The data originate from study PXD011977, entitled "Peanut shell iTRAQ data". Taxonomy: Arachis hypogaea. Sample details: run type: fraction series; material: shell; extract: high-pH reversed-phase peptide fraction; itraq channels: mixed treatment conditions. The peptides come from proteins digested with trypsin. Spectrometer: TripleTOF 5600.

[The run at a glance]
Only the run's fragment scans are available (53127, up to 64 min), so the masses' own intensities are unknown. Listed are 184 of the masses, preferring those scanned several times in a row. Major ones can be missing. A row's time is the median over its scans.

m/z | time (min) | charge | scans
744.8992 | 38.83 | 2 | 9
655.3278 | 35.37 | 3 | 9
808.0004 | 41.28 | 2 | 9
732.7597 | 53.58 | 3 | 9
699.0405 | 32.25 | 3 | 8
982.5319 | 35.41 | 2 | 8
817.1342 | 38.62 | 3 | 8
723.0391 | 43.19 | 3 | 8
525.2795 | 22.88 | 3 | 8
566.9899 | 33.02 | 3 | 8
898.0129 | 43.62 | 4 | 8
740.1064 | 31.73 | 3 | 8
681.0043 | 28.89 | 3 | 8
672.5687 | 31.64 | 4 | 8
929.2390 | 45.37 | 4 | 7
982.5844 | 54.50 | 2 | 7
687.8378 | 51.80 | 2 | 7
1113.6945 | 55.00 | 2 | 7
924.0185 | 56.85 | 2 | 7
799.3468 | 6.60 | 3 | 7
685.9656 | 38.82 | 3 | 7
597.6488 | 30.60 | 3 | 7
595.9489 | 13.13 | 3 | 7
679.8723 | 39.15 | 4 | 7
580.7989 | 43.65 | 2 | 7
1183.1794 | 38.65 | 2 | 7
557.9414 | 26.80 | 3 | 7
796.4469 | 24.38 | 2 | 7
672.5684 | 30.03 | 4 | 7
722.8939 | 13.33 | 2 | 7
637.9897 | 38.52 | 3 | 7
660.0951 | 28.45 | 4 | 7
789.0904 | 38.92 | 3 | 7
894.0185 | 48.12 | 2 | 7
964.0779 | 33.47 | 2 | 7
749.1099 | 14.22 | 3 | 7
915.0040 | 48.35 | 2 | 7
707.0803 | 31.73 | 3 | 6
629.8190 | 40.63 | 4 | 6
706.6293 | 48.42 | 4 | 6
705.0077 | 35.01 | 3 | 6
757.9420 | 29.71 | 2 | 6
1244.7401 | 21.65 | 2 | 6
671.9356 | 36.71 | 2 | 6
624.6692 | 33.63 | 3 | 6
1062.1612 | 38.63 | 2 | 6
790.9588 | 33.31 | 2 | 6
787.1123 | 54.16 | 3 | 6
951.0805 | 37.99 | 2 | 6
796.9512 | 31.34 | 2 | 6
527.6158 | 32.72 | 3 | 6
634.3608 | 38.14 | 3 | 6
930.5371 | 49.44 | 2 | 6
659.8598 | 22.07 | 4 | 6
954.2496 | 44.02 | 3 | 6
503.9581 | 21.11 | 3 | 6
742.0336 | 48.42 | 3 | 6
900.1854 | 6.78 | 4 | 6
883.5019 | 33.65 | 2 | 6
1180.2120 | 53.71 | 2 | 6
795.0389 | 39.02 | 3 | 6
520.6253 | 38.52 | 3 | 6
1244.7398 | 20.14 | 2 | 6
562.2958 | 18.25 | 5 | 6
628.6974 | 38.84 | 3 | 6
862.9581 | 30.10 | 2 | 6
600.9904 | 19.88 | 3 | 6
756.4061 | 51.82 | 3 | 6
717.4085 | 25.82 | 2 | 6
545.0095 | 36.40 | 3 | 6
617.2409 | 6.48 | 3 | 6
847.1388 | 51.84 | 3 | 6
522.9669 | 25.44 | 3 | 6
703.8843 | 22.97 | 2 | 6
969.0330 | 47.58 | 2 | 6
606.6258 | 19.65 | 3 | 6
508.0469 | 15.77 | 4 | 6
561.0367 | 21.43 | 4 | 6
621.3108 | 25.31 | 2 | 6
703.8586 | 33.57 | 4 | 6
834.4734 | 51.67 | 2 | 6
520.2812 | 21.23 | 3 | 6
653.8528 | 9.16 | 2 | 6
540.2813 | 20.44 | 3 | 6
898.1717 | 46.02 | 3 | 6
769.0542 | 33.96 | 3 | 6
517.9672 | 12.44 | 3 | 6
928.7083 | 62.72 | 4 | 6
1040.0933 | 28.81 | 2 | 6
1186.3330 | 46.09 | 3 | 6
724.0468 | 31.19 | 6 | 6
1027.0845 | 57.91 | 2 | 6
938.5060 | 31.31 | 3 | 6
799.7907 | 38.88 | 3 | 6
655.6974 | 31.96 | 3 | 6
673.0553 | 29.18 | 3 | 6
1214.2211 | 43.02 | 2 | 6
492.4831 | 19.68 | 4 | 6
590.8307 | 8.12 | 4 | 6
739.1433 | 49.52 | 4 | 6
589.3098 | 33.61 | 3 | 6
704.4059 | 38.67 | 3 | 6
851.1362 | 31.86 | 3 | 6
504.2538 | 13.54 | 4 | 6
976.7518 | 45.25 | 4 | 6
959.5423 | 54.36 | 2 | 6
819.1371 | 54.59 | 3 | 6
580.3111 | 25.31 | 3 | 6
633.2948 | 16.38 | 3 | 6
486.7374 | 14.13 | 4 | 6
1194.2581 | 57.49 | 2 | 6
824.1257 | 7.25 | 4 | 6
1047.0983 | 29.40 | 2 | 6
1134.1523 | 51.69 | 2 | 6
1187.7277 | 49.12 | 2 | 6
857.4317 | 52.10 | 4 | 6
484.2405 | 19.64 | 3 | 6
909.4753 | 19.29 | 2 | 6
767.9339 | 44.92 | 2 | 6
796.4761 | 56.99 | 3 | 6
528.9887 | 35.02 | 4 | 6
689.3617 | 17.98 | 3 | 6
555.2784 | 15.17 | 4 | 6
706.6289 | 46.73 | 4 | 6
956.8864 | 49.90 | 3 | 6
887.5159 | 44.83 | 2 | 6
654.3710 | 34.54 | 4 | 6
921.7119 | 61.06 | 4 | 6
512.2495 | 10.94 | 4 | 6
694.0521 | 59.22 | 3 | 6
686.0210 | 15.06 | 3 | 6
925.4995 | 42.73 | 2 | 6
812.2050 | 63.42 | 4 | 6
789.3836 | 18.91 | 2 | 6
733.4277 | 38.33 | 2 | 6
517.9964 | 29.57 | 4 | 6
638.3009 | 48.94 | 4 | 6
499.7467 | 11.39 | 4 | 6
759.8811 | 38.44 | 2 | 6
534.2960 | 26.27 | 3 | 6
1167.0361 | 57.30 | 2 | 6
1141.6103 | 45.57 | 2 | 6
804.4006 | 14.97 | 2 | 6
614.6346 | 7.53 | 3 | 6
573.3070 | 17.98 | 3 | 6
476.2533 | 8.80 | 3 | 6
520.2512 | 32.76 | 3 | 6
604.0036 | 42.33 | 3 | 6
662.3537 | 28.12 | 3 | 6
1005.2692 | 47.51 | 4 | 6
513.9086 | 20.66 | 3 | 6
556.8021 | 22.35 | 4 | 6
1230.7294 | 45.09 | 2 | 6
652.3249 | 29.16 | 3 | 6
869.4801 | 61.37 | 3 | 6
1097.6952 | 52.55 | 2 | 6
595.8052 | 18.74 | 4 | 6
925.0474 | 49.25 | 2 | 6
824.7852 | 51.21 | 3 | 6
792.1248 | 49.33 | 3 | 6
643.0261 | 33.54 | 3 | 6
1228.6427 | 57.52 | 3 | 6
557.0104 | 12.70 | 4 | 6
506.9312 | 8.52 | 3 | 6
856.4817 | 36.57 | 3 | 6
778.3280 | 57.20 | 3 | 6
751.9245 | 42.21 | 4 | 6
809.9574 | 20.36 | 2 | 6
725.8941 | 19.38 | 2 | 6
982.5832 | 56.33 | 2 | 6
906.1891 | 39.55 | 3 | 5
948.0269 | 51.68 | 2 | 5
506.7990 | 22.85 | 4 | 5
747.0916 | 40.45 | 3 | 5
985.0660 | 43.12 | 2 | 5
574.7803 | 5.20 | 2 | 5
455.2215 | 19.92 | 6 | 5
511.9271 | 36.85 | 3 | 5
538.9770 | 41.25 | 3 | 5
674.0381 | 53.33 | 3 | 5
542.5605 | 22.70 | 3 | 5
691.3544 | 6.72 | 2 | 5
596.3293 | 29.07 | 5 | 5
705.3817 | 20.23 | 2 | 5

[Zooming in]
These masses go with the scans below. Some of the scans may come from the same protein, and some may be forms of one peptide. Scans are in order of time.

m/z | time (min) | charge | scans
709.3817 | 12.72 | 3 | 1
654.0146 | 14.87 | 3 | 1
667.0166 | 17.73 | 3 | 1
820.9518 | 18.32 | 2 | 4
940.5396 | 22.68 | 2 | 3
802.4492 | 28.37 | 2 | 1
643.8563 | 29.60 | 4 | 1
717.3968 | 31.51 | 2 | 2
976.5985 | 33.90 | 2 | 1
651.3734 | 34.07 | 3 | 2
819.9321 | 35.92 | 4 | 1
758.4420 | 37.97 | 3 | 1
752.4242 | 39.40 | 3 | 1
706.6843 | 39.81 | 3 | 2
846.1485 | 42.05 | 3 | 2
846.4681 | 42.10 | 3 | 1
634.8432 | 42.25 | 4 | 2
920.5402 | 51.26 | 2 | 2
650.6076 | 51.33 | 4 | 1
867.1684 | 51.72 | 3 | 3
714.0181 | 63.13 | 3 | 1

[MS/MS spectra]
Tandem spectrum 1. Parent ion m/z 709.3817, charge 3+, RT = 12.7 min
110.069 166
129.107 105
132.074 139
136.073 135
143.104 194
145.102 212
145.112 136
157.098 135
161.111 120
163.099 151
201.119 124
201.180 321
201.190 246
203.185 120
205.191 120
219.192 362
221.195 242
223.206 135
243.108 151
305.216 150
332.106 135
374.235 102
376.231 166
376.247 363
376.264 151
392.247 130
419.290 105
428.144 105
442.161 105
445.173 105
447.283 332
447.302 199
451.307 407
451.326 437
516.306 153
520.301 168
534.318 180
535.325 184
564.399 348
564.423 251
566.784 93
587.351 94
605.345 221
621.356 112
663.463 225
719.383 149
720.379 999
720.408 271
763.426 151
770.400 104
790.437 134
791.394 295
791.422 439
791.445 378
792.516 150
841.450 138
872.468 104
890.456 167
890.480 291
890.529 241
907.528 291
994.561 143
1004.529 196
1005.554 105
Match: (itraq8)-AASAN(deam)AVNQSDEVLK(itraq8) (near certain, 99%)
Fragment ions: 720.379 b5; 791.422 b6; 451.326 y1; 376.247 b1; 564.399 y2; 447.283 b2; 907.528 y5; 890.480 b7; 890.529 y5-NH3; 663.463 y3; 605.345 b4; 1004.529 b8; 534.318 b3; 516.306 b3-H2O; 763.426 a6; 243.108 NQ internal; 792.516 y4; 994.561 y6; 332.106 SDE internal; 419.290 a2; 872.468 b7-H2O; 587.351 b4-H2O

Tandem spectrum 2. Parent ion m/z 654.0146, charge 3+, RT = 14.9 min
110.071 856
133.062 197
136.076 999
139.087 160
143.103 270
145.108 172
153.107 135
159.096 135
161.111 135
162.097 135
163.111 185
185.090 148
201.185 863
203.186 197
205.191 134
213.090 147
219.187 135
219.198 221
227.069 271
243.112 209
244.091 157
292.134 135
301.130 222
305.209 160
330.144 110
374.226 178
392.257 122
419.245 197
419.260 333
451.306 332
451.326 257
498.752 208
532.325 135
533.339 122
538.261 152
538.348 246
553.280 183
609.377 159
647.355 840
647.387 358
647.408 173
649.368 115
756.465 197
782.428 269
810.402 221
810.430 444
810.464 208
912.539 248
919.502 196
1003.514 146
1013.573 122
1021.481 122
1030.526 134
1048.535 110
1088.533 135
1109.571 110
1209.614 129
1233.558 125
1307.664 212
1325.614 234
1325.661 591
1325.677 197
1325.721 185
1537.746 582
Match: (itraq8)-NIDYHTGVFASK(itraq8) (near certain, 99%)
Fragment ions: 136.076 immonium Y; 110.071 immonium H; 647.355 b3; 810.430 b4; 419.260 b1; 782.428 a4; 451.326 y1; 912.539 y6; 538.348 y2; 756.465 y4; 553.280 b7^2; 305.209 tag ion; 609.377 y3; 1088.533 b7-NH3; 1030.526 b6-H2O; 1013.573 y7; 1048.535 b6

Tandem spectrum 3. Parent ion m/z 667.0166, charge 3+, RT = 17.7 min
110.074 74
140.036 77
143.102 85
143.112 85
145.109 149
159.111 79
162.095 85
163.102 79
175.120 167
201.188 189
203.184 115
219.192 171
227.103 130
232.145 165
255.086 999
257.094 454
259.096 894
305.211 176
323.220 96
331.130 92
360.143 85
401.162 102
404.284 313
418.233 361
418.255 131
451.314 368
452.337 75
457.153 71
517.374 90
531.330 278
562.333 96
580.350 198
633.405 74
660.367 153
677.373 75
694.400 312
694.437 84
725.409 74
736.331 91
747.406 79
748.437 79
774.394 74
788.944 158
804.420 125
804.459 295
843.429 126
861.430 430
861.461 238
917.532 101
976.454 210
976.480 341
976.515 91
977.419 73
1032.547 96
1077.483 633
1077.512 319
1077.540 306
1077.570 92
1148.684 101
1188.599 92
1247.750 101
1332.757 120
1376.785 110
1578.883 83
Match: (itraq8)-VIDDGLDSSVNEK(itraq8) (very likely, 90%)
Fragment ions: 451.314 y1; 404.284 b1; 694.400 y3; 580.350 y2; 305.211 tag ion; 917.532 b6; 1032.547 b7; 1188.599 b9-H2O; 517.374 b2; 747.406 b4; 677.373 y3-NH3

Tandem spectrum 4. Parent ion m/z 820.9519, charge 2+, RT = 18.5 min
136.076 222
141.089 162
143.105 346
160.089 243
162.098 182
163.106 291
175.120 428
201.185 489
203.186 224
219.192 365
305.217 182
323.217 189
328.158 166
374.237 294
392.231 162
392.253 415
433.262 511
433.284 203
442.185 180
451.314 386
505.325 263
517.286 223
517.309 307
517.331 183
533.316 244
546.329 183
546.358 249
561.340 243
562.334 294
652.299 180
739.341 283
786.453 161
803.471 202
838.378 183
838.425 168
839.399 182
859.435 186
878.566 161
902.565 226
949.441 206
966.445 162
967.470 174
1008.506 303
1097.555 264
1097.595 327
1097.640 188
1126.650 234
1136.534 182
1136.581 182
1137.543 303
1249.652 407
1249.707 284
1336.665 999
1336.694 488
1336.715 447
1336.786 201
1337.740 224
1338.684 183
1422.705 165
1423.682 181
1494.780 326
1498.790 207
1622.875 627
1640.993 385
Match: (itraq8)-SLGLQVSAAGYDR (near certain, 99%)
Fragment ions: 175.120 y1; 1249.652 y12; 739.341 y7; 505.325 b2; 902.565 b6; 136.076 immonium Y; 949.441 y9-NH3; 1136.581 y11; 652.299 y6; 966.445 y9; 786.453 b5-NH3

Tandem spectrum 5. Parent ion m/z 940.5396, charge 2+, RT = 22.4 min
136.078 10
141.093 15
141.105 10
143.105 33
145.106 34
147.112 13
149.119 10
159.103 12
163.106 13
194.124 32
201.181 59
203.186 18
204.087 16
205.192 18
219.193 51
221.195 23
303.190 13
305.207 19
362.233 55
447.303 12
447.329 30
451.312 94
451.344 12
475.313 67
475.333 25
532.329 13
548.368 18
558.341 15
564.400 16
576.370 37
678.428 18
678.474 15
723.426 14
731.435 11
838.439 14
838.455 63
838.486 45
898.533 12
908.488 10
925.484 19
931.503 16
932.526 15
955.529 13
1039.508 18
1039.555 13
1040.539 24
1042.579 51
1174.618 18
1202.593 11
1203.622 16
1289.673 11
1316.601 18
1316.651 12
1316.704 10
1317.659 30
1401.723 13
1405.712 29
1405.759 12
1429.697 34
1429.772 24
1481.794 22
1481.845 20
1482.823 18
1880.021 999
Match: (itraq8)-GLTFDSGGYNIK(itraq8) (near certain, 99%)
Fragment ions: 1880.021 parent; 451.312 y1; 475.313 b2; 838.455 b5; 362.233 b1; 1042.579 y7; 576.370 b3; 1429.697 b11; 447.329 a2; 1405.712 y10; 925.484 b6; 548.368 a3; 678.428 y3; 931.503 parent-H2O^2; 564.400 y2; 723.426 b4; 955.529 y6; 1039.555 b8; 1401.723 a11; 898.533 y5; 1316.651 b10; 1202.593 b9; 136.078 immonium Y

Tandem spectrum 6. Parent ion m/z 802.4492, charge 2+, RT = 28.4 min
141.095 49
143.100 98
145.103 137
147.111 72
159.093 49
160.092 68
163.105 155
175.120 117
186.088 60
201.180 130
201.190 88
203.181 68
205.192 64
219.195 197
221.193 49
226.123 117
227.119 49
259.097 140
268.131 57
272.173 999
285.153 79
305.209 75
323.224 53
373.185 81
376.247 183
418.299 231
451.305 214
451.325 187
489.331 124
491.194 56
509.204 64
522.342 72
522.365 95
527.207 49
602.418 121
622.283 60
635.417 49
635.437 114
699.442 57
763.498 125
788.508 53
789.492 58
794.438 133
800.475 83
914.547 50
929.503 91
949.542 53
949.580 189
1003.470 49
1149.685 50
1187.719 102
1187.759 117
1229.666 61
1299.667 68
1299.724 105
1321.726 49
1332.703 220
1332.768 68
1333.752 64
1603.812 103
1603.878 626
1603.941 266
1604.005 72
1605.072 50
Match: (itraq8)-ALLADLTTNDPR (very likely, 90%)
Fragment ions: 272.173 y2; 376.247 b1; 489.331 b2; 602.418 b3; 175.120 y1

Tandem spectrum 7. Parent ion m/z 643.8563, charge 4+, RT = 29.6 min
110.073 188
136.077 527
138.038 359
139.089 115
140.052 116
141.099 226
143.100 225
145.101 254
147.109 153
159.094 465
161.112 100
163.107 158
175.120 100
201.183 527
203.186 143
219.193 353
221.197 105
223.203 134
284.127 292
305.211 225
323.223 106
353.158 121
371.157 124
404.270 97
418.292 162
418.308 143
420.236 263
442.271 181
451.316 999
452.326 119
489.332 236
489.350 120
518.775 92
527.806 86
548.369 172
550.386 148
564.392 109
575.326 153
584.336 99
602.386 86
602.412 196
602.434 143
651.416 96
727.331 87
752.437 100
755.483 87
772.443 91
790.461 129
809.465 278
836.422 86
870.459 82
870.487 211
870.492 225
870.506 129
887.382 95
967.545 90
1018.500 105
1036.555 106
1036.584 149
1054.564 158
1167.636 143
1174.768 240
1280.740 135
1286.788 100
Match: (itraq8)-HLSLDPSIIPADSLGSDVK(itraq8) (near certain, 99%)
Fragment ions: 451.316 y1; 809.465 y5; 870.492 b5; 305.211 tag ion; 110.073 immonium H; 442.271 b1; 1054.564 b7; 575.326 b8-H2O^2; 1036.584 b7-H2O; 550.386 y2; 1280.740 b9; 371.157 PADS internal; 752.437 y4; 584.336 b8^2; 967.545 b6; 755.483 b4

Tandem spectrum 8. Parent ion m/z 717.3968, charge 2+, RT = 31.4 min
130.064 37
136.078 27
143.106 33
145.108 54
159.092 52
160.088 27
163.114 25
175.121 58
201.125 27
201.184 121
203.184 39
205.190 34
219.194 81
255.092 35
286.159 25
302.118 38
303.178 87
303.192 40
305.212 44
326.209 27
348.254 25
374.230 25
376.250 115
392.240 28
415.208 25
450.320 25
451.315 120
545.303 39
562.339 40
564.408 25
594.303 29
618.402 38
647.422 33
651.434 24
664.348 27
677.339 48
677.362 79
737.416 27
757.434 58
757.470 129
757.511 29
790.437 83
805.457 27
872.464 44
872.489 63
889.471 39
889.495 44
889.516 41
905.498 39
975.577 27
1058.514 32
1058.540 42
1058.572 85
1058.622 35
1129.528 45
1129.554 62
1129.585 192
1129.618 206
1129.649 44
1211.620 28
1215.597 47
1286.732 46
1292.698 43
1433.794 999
Match: (itraq8)-AWDLVIEQR (near certain, 99%)
Fragment ions: 757.470 y6; 376.250 b1; 303.178 y2; 1058.572 y8; 790.437 b4; 677.362 b3; 872.489 y7; 175.121 y1; 159.092 immonium W; 889.516 b5; 562.339 b2; 545.303 y4; 348.254 a1

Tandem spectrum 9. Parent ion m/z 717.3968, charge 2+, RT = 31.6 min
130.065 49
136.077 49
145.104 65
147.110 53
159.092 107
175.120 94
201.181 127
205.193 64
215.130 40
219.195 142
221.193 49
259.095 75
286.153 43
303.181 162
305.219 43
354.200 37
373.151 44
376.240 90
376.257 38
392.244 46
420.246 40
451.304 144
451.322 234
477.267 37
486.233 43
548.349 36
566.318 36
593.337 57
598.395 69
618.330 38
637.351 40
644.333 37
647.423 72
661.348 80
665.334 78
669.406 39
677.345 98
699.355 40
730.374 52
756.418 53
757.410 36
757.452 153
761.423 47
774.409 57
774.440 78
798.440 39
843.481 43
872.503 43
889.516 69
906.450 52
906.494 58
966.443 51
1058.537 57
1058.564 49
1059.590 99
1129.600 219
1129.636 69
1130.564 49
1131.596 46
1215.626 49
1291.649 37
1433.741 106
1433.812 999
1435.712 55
Same precursor as scan 8 and at about the same time. Shared peaks include that scan's b1, b3, b5, y1, y2, y7 and y8.
Match: (itraq8)-AWDLVIEQR (near certain, 98%)
Fragment ions: 1433.812 parent; 303.181 y2; 757.452 y6; 159.092 immonium W; 677.345 b3; 175.120 y1; 889.516 b5; 1058.564 y8; 286.153 y2-NH3; 872.503 y7; 376.257 b1

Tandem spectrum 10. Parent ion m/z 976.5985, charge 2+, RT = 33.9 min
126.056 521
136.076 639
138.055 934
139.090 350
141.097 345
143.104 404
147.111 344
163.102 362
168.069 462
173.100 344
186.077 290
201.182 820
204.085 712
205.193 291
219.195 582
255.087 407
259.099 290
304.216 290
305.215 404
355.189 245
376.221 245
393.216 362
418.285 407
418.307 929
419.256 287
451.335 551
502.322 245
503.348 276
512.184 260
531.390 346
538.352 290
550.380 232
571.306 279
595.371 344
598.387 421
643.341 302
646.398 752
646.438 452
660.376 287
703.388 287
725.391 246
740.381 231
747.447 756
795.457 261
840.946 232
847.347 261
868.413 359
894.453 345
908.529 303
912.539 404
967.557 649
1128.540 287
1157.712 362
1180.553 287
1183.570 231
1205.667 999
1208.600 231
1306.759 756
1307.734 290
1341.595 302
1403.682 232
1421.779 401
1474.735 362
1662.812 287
Match: (itraq8)-ILDTPSLLAEGSK(itraq8) (near certain, 99%)
Fragment ions: 747.447 b4; 1306.759 y10; 646.398 b3; 967.557 parent-H2O^2; 305.215 tag ion; 1421.779 y11; 1157.712 b8; 531.390 b2; 595.371 y3; 908.529 y6; 538.352 y2; 795.457 y5

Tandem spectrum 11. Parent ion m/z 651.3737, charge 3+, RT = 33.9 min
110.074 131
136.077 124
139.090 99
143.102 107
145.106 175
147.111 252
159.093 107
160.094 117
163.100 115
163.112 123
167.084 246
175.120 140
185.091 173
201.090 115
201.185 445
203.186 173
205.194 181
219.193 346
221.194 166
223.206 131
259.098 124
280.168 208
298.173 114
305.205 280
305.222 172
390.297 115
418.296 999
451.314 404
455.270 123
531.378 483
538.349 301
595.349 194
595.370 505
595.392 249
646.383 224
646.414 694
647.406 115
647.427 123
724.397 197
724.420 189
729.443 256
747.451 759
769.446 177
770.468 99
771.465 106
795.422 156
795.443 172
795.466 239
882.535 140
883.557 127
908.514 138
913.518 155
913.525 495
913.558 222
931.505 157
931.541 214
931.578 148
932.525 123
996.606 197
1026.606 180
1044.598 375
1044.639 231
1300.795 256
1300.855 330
The same neutral mass as scan 10, in a different charge state and at about the same time. The peaks in common include that scan's b2, b3, b4, y2, y3 and y5.
Match: (itraq8)-ILDTPSLLAEGSK(itraq8) (near certain, 99%)
Fragment ions: 418.296 b1; 747.451 b4; 646.414 b3; 595.370 y3; 913.525 b6-H2O; 531.378 b2; 451.314 y1; 538.349 y2; 729.443 b4-H2O; 1044.639 b7; 931.541 b6; 724.420 y4; 1026.606 b7-H2O; 185.091 PS internal; 795.443 y5; 390.297 a1

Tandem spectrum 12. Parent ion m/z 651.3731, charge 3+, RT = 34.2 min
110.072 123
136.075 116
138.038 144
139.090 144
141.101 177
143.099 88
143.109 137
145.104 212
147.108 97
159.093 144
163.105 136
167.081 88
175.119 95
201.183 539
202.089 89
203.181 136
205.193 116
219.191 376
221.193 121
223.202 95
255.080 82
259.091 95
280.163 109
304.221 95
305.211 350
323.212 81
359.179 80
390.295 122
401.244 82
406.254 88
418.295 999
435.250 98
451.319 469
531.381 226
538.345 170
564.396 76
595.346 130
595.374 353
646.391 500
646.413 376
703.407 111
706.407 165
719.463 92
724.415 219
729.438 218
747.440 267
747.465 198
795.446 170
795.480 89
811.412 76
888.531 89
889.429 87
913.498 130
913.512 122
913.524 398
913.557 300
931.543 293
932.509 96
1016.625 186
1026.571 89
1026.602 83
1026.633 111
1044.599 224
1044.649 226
Same precursor as scan 11 and at about the same time. Shared peaks include that scan's b3, b4, b6, y1, y2, y3, y4 and y5.
Match: (itraq8)-ILDTPSLLAEGSK(itraq8) (near certain, 99%)
Fragment ions: 418.295 b1; 451.319 y1; 913.524 b6-H2O; 646.413 b3; 595.374 y3; 305.211 tag ion; 931.543 b6; 531.381 b2; 724.415 y4; 729.438 b4-H2O; 747.465 b4; 538.345 y2; 795.446 y5; 706.407 y4-H2O; 390.295 a1; 719.463 a4; 1026.602 b7-H2O

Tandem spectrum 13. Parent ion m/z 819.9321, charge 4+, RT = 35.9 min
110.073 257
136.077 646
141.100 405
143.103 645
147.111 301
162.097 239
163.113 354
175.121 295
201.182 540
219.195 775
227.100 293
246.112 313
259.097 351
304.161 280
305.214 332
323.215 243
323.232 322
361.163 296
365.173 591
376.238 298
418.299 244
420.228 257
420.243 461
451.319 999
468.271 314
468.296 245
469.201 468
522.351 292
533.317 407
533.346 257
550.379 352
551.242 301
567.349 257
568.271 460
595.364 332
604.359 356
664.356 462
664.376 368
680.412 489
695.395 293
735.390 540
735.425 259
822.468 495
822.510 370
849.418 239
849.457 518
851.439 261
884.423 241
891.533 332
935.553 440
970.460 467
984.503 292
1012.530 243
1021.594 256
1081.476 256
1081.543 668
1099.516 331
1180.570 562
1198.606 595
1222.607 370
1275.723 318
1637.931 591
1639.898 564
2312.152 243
Match: (itraq8)-DLMANYSVPENQVSEVSSSLGSQVK(itraq8) (very likely, 90%)
Fragment ions: 451.319 y1; 1081.543 b7-H2O; 136.077 immonium Y; 1198.606 b8; 735.390 b4; 849.457 b5; 469.201 PENQ internal; 664.356 b3; 420.243 b1; 568.271 PENQV internal; 533.317 b2; 822.510 y5; 550.379 y2; 305.214 tag ion; 468.296 y6^2

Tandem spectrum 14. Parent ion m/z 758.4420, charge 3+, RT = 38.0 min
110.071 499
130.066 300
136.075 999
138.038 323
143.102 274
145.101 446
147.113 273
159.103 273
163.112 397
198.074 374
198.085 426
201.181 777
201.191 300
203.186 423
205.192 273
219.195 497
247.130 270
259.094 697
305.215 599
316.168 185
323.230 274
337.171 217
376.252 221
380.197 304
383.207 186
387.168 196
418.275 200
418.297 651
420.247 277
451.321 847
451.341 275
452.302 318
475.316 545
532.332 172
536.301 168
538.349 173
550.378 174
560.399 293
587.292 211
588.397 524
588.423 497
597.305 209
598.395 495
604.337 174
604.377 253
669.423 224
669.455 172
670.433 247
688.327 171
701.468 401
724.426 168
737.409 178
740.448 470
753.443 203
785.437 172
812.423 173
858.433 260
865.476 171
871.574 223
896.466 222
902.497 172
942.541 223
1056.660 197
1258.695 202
Match: (itraq8)-IGLIGLGQSTSTTAAFK(itraq8) (near certain, 99%)
Fragment ions: 451.321 y1; 418.297 b1; 475.316 b2; 588.397 b3; 598.395 y2; 740.448 y4; 560.399 a3; 669.423 y3; 942.541 y6; 1056.660 b8

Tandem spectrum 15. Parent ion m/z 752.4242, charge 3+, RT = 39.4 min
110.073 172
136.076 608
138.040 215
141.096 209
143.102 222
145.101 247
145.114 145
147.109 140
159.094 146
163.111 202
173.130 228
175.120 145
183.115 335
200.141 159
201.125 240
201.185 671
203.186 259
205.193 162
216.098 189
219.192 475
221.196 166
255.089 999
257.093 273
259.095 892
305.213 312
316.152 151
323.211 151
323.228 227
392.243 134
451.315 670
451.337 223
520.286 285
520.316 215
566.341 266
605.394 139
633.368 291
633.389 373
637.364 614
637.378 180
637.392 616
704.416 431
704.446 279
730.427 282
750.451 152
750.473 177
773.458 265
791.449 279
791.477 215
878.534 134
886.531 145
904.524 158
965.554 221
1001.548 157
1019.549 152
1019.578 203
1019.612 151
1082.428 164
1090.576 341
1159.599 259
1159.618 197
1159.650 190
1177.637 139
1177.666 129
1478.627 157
Match: (itraq8)-SQLASLDASLSQIADK(itraq8) (near certain, 99%)
Fragment ions: 451.315 y1; 704.416 b4; 633.389 b3; 305.213 tag ion; 791.449 b5; 566.341 y2; 773.458 b5-H2O; 965.554 y6; 1019.578 b7; 1159.618 b9-H2O; 637.378 y3; 750.473 y4; 904.524 b6; 1001.548 b7-H2O; 886.531 b6-H2O; 1177.637 b9; 605.394 a3; 392.243 b1; 878.534 y5

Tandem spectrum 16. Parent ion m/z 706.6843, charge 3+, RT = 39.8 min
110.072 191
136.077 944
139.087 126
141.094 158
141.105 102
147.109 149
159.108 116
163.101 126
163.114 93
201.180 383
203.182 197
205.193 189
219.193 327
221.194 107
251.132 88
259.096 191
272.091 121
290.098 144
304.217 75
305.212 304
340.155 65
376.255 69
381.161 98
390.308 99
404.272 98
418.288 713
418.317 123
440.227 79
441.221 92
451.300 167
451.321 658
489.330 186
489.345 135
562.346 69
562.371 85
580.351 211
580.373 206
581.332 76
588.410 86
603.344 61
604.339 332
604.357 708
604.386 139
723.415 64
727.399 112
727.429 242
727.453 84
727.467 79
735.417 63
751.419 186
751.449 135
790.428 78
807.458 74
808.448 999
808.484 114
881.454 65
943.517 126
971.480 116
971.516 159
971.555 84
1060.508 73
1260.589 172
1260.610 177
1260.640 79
Match: (itraq8)-LADFGYSSDMFEK(itraq8) (near certain, 99%)
Fragment ions: 808.448 b5; 136.077 immonium Y; 418.288 b1; 604.357 b3; 451.321 y1; 305.212 tag ion; 727.429 y3; 580.351 y2; 489.330 b2; 751.419 b4; 1260.610 b9; 971.516 b6; 290.098 SSD internal; 943.517 a6; 390.308 a1; 790.428 b5-H2O; 1060.508 y6; 562.346 y2-H2O

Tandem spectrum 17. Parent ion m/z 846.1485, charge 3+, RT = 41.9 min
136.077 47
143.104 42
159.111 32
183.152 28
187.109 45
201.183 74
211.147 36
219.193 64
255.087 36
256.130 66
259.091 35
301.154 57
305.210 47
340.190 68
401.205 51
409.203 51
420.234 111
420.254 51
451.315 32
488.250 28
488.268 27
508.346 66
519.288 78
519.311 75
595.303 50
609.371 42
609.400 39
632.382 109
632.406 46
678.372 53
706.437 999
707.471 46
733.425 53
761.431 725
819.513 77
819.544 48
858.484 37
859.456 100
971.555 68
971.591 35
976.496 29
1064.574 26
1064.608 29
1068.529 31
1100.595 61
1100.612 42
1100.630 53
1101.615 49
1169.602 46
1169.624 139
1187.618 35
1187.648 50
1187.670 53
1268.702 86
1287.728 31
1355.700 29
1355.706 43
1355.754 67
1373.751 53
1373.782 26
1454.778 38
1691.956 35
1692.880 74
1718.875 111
Match: (itraq8)-DVIEPLESVSVNMIPTGK(itraq8) (near certain, 99%)
Fragment ions: 706.437 y4; 761.431 b4; 1169.624 b8-H2O; 420.234 b1; 632.382 b3; 1268.702 b9-H2O; 819.513 y5; 519.311 b2; 971.555 b6; 1355.754 b10-H2O; 256.130 PTG internal; 508.346 y2; 1373.751 b10; 1187.648 b8; 1101.615 b7 isotope; 305.210 tag ion; 1100.612 b7; 1454.778 b11-H2O; 858.484 b5; 451.315 y1; 1064.608 y7

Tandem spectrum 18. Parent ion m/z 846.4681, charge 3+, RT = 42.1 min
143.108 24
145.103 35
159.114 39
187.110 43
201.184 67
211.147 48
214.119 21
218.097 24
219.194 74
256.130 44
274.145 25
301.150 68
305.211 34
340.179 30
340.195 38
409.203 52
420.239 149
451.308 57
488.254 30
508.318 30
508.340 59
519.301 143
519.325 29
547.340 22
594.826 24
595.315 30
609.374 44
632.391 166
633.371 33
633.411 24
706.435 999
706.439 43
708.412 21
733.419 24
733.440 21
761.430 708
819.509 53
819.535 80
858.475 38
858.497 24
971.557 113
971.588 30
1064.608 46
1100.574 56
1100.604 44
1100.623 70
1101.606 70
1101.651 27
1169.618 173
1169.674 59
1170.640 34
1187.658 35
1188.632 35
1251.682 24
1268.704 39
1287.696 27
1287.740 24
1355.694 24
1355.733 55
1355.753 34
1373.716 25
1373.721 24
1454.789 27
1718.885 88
Match: (itraq8)-DVIEPLESVSVNMIPTGK(itraq8) isolated at M+1 (toss-up, 50%); else (itraq8)-DVIEPLESVSVN(deam)MIPTGK(itraq8) (long shot, 20%); else another sequence or form (long shot, 30%)
Either deamidation, or the instrument picked a heavier isotope.
Fragment ions, taking the likeliest candidate: 761.430 b4; 1169.618 b8-H2O; 632.391 b3; 420.239 b1; 519.301 b2; 971.557 b6; 819.535 y5; 1100.623 b7; 301.150 SVN internal; 508.340 y2; 1355.733 b10-H2O; 1064.608 y7; 256.130 PTG internal; 187.110 SV internal; 706.439 y4; 159.114 SV-CO internal; 1268.704 b9-H2O; 1187.658 b8; 305.211 tag ion; 1454.789 b11-H2O; 858.497 b5; 1373.721 b10; 214.119 VN internal; 733.440 a4

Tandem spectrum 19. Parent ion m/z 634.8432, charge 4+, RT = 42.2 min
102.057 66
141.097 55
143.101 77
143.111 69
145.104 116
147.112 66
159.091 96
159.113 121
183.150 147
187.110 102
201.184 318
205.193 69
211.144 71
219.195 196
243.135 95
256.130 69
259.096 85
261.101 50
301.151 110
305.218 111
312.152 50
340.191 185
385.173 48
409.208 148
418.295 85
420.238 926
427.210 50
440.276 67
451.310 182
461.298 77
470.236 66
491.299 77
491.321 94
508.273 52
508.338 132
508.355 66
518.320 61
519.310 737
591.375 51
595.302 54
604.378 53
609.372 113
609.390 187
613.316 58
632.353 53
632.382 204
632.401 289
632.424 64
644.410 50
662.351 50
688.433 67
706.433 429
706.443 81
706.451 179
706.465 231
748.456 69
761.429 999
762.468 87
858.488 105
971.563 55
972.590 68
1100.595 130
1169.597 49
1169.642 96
Same neutral mass as scan 17, in a different charge state and at about the same time. Recurring here: scan 17's b2, b4, b5, b6, b7, y1, y2 and y4.
Match: (itraq8)-DVIEPLESVSVNMIPTGK(itraq8) (near certain, 99%)
Fragment ions: 761.429 b4; 420.238 b1; 519.310 b2; 632.401 b3; 609.390 y3; 451.310 y1; 183.150 PL-CO internal; 508.338 y2; 1100.595 b7; 301.151 SVN internal; 858.488 b5; 1169.642 b8-H2O; 243.135 IE internal; 491.321 a2; 706.443 y4; 211.144 PL internal; 256.130 PTG internal; 688.433 y4-H2O; 613.316 PLESVS internal; 971.563 b6; 591.375 y3-H2O

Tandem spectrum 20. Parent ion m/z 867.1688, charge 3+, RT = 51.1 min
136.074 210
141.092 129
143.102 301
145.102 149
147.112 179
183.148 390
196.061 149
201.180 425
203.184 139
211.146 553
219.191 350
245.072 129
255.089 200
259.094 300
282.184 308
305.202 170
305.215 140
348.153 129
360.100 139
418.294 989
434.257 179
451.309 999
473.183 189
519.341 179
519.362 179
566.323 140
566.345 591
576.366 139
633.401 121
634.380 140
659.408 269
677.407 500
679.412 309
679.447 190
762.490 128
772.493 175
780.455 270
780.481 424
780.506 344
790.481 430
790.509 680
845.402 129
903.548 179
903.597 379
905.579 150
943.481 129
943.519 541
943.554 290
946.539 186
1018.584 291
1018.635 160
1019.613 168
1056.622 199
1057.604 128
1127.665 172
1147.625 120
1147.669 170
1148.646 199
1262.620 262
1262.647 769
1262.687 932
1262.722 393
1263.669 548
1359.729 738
Match: (itraq8)-ITGTLIDEDPLAIYTIDK(itraq8) (near certain, 99%)
Fragment ions: 451.309 y1; 418.294 b1; 1262.687 b9; 1359.729 b10; 790.509 b5; 566.345 y2; 211.146 PL internal; 677.407 b4; 780.481 y4; 183.148 PL-CO internal; 903.597 b6; 282.184 PLA internal; 943.554 y5; 659.408 b4-H2O; 136.074 immonium Y; 1056.622 y6; 519.341 b2; 772.493 b5-H2O; 1127.665 y7; 1147.669 b8; 305.215 tag ion; 576.366 b3

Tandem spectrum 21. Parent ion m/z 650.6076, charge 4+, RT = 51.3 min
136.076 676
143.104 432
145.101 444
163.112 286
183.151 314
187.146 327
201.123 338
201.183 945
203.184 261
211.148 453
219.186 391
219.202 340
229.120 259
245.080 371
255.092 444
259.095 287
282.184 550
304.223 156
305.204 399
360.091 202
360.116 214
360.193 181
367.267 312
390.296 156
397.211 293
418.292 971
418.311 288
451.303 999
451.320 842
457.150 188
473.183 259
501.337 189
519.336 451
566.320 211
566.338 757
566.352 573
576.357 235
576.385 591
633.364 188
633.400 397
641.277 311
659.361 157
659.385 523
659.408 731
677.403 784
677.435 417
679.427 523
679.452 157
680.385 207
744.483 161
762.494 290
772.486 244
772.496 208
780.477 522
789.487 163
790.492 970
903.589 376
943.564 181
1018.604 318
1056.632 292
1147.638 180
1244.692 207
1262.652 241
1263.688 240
The same neutral mass as scan 20, at another charge and at about the same time. Shared peaks include that scan's b3, b4, b5, b6, y1, y2, y4 and y6.
Match: (itraq8)-ITGTLIDEDPLAIYTIDK(itraq8) (near certain, 99%)
Fragment ions: 418.292 b1; 790.492 b5; 451.320 y1; 677.403 b4; 659.408 b4-H2O; 136.076 immonium Y; 566.352 y2; 679.427 y3; 780.477 y4; 519.336 b2; 903.589 b6; 1018.604 b7; 1056.632 y6; 473.183 IDED internal; 772.486 b5-H2O; 576.357 b3; 1244.692 b9-H2O; 501.337 b2-H2O; 1147.638 b8; 390.296 a1

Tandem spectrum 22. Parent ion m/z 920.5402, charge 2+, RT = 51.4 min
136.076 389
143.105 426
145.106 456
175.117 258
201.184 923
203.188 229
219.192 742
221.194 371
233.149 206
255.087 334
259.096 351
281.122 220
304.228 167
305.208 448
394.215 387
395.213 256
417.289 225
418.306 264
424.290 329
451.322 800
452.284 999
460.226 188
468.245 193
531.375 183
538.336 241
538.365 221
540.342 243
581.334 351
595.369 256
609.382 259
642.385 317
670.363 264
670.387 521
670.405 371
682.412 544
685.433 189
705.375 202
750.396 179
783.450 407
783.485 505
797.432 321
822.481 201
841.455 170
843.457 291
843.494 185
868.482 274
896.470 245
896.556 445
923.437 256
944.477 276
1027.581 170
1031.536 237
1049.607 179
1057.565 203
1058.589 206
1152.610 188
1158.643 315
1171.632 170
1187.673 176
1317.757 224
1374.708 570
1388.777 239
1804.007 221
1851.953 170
Match: (itraq8)-FAFILFDSGSK(itraq8) (near certain, 99%)
Fragment ions: 452.284 b1; 451.322 y1; 682.412 y4; 670.387 b3; 783.485 b4; 896.556 b5; 424.290 a1; 797.432 y5; 642.385 a3; 1158.643 b7; 595.369 y3; 1388.777 y10; 1317.757 y9; 1057.565 y7

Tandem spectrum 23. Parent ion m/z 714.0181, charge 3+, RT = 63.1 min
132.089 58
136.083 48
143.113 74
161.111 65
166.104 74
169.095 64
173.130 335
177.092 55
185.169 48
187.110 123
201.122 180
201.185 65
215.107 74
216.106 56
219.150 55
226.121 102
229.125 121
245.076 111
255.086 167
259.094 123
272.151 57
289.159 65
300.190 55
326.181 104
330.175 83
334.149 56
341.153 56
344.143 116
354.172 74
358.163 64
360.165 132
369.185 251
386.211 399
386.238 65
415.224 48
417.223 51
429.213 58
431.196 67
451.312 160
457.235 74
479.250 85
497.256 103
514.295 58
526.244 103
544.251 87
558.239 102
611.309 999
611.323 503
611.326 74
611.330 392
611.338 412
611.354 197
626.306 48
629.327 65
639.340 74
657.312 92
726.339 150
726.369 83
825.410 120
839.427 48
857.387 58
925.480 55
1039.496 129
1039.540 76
Match: SIVDELEAMLDVVDPQPGGR (very likely, 90%)
Fragment ions: 386.211 y4; 173.130 a2; 369.185 y4-NH3; 201.122 b2; 726.339 y7; 1039.496 y10; 825.410 y8; 344.143 VDE internal; 526.244 b5-H2O; 497.256 y5-NH3; 544.251 b5; 611.326 y6; 639.340 b6-H2O; 289.159 y3; 300.190 b3; 415.224 b4; 839.427 b8-H2O

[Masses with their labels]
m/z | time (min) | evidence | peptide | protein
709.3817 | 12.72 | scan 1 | (itraq8)-AASAN(deam)AVNQSDEVLK(itraq8) | tRNA-binding domain-containing protein (A0A445B5W2)
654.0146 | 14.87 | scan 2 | (itraq8)-NIDYHTGVFASK(itraq8) | dihydrolipoyl dehydrogenase (A0A445AWI7)
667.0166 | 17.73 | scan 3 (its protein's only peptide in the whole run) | (itraq8)-VIDDGLDSSVNEK(itraq8) | Sister chromatid cohesion 1 protein (A0A445DCI0) (rests on one peptide)
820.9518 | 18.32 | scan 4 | (itraq8)-SLGLQVSAAGYDR | a variant or close relative of dihydrolipoyl dehydrogenase (A0A445AWI7)
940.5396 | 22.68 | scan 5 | (itraq8)-GLTFDSGGYNIK(itraq8) | Cytosol aminopeptidase domain-containing protein (A0A445EN18)
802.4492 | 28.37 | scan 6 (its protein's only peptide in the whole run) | (itraq8)-ALLADLTTNDPR | Sucrose transporter (A0A445CGV4) (rests on one peptide)
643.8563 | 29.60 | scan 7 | (itraq8)-HLSLDPSIIPADSLGSDVK(itraq8) | tRNA-binding domain-containing protein (A0A445B5W2)
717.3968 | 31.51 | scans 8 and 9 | (itraq8)-AWDLVIEQR | Plasma membrane ATPase (A0A445B027)
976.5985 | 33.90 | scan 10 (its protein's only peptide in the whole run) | (itraq8)-ILDTPSLLAEGSK(itraq8) | Ras-related protein (A0A444X5J9) (rests on one peptide)
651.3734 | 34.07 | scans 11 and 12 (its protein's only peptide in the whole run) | (itraq8)-ILDTPSLLAEGSK(itraq8) | Ras-related protein (A0A444X5J9) (rests on one peptide)
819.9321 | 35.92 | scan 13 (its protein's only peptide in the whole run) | (itraq8)-DLMANYSVPENQVSEVSSSLGSQVK(itraq8) | SAP domain-containing protein (A0A444ZXE2) (rests on one peptide)
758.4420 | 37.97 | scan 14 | (itraq8)-IGLIGLGQSTSTTAAFK(itraq8) | a variant or close relative of Cytosol aminopeptidase domain-containing protein (A0A445EN18)
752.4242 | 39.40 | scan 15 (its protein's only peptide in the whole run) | (itraq8)-SQLASLDASLSQIADK(itraq8) | At4g15545-like C-terminal domain-containing protein (A0A445AX64) (rests on one peptide)
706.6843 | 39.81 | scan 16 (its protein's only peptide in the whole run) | (itraq8)-LADFGYSSDMFEK(itraq8) | a variant or close relative of Methyltransferase (A0A445AF18) (rests on one peptide)
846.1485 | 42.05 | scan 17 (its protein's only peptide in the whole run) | (itraq8)-DVIEPLESVSVNMIPTGK(itraq8) | PsbP C-terminal domain-containing protein (A0A445DAB3) (rests on one peptide)
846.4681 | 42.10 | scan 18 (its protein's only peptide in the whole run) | (itraq8)-DVIEPLESVSVNMIPTGK(itraq8) isolated at M+1 (only a guess) | PsbP C-terminal domain-containing protein (A0A445DAB3), if the peptide is right (rests on one peptide)
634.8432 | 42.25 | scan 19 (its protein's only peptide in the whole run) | (itraq8)-DVIEPLESVSVNMIPTGK(itraq8) | PsbP C-terminal domain-containing protein (A0A445DAB3) (rests on one peptide)
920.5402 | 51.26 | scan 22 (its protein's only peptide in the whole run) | (itraq8)-FAFILFDSGSK(itraq8) | Stem-specific protein (A0A444XX06) (rests on one peptide)
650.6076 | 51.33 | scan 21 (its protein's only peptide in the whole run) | (itraq8)-ITGTLIDEDPLAIYTIDK(itraq8) | FAS1 domain-containing protein (A0A445EWG1) (rests on one peptide)
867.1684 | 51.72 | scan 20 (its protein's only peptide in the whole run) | (itraq8)-ITGTLIDEDPLAIYTIDK(itraq8) | FAS1 domain-containing protein (A0A445EWG1) (rests on one peptide)
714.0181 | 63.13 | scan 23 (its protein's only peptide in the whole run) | SIVDELEAMLDVVDPQPGGR | BAG domain-containing protein (A0A445A6Q1) (rests on one peptide)

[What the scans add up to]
- Scans 1 and 7: 2 peptides of tRNA-binding domain-containing protein (Ahy_A10g048788, A0A445B5W2). These scans cover residues 18-36 and 44-58 of its 401 residues.
- Scans 2 and 4: 2 peptides of dihydrolipoyl dehydrogenase (Ahy_B01g055548, A0A445AWI7) or of its close relatives.
- Scans 5 and 14: 2 peptides of Cytosol aminopeptidase domain-containing protein (Ahy_A01g001368, A0A445EN18) or of its close relatives.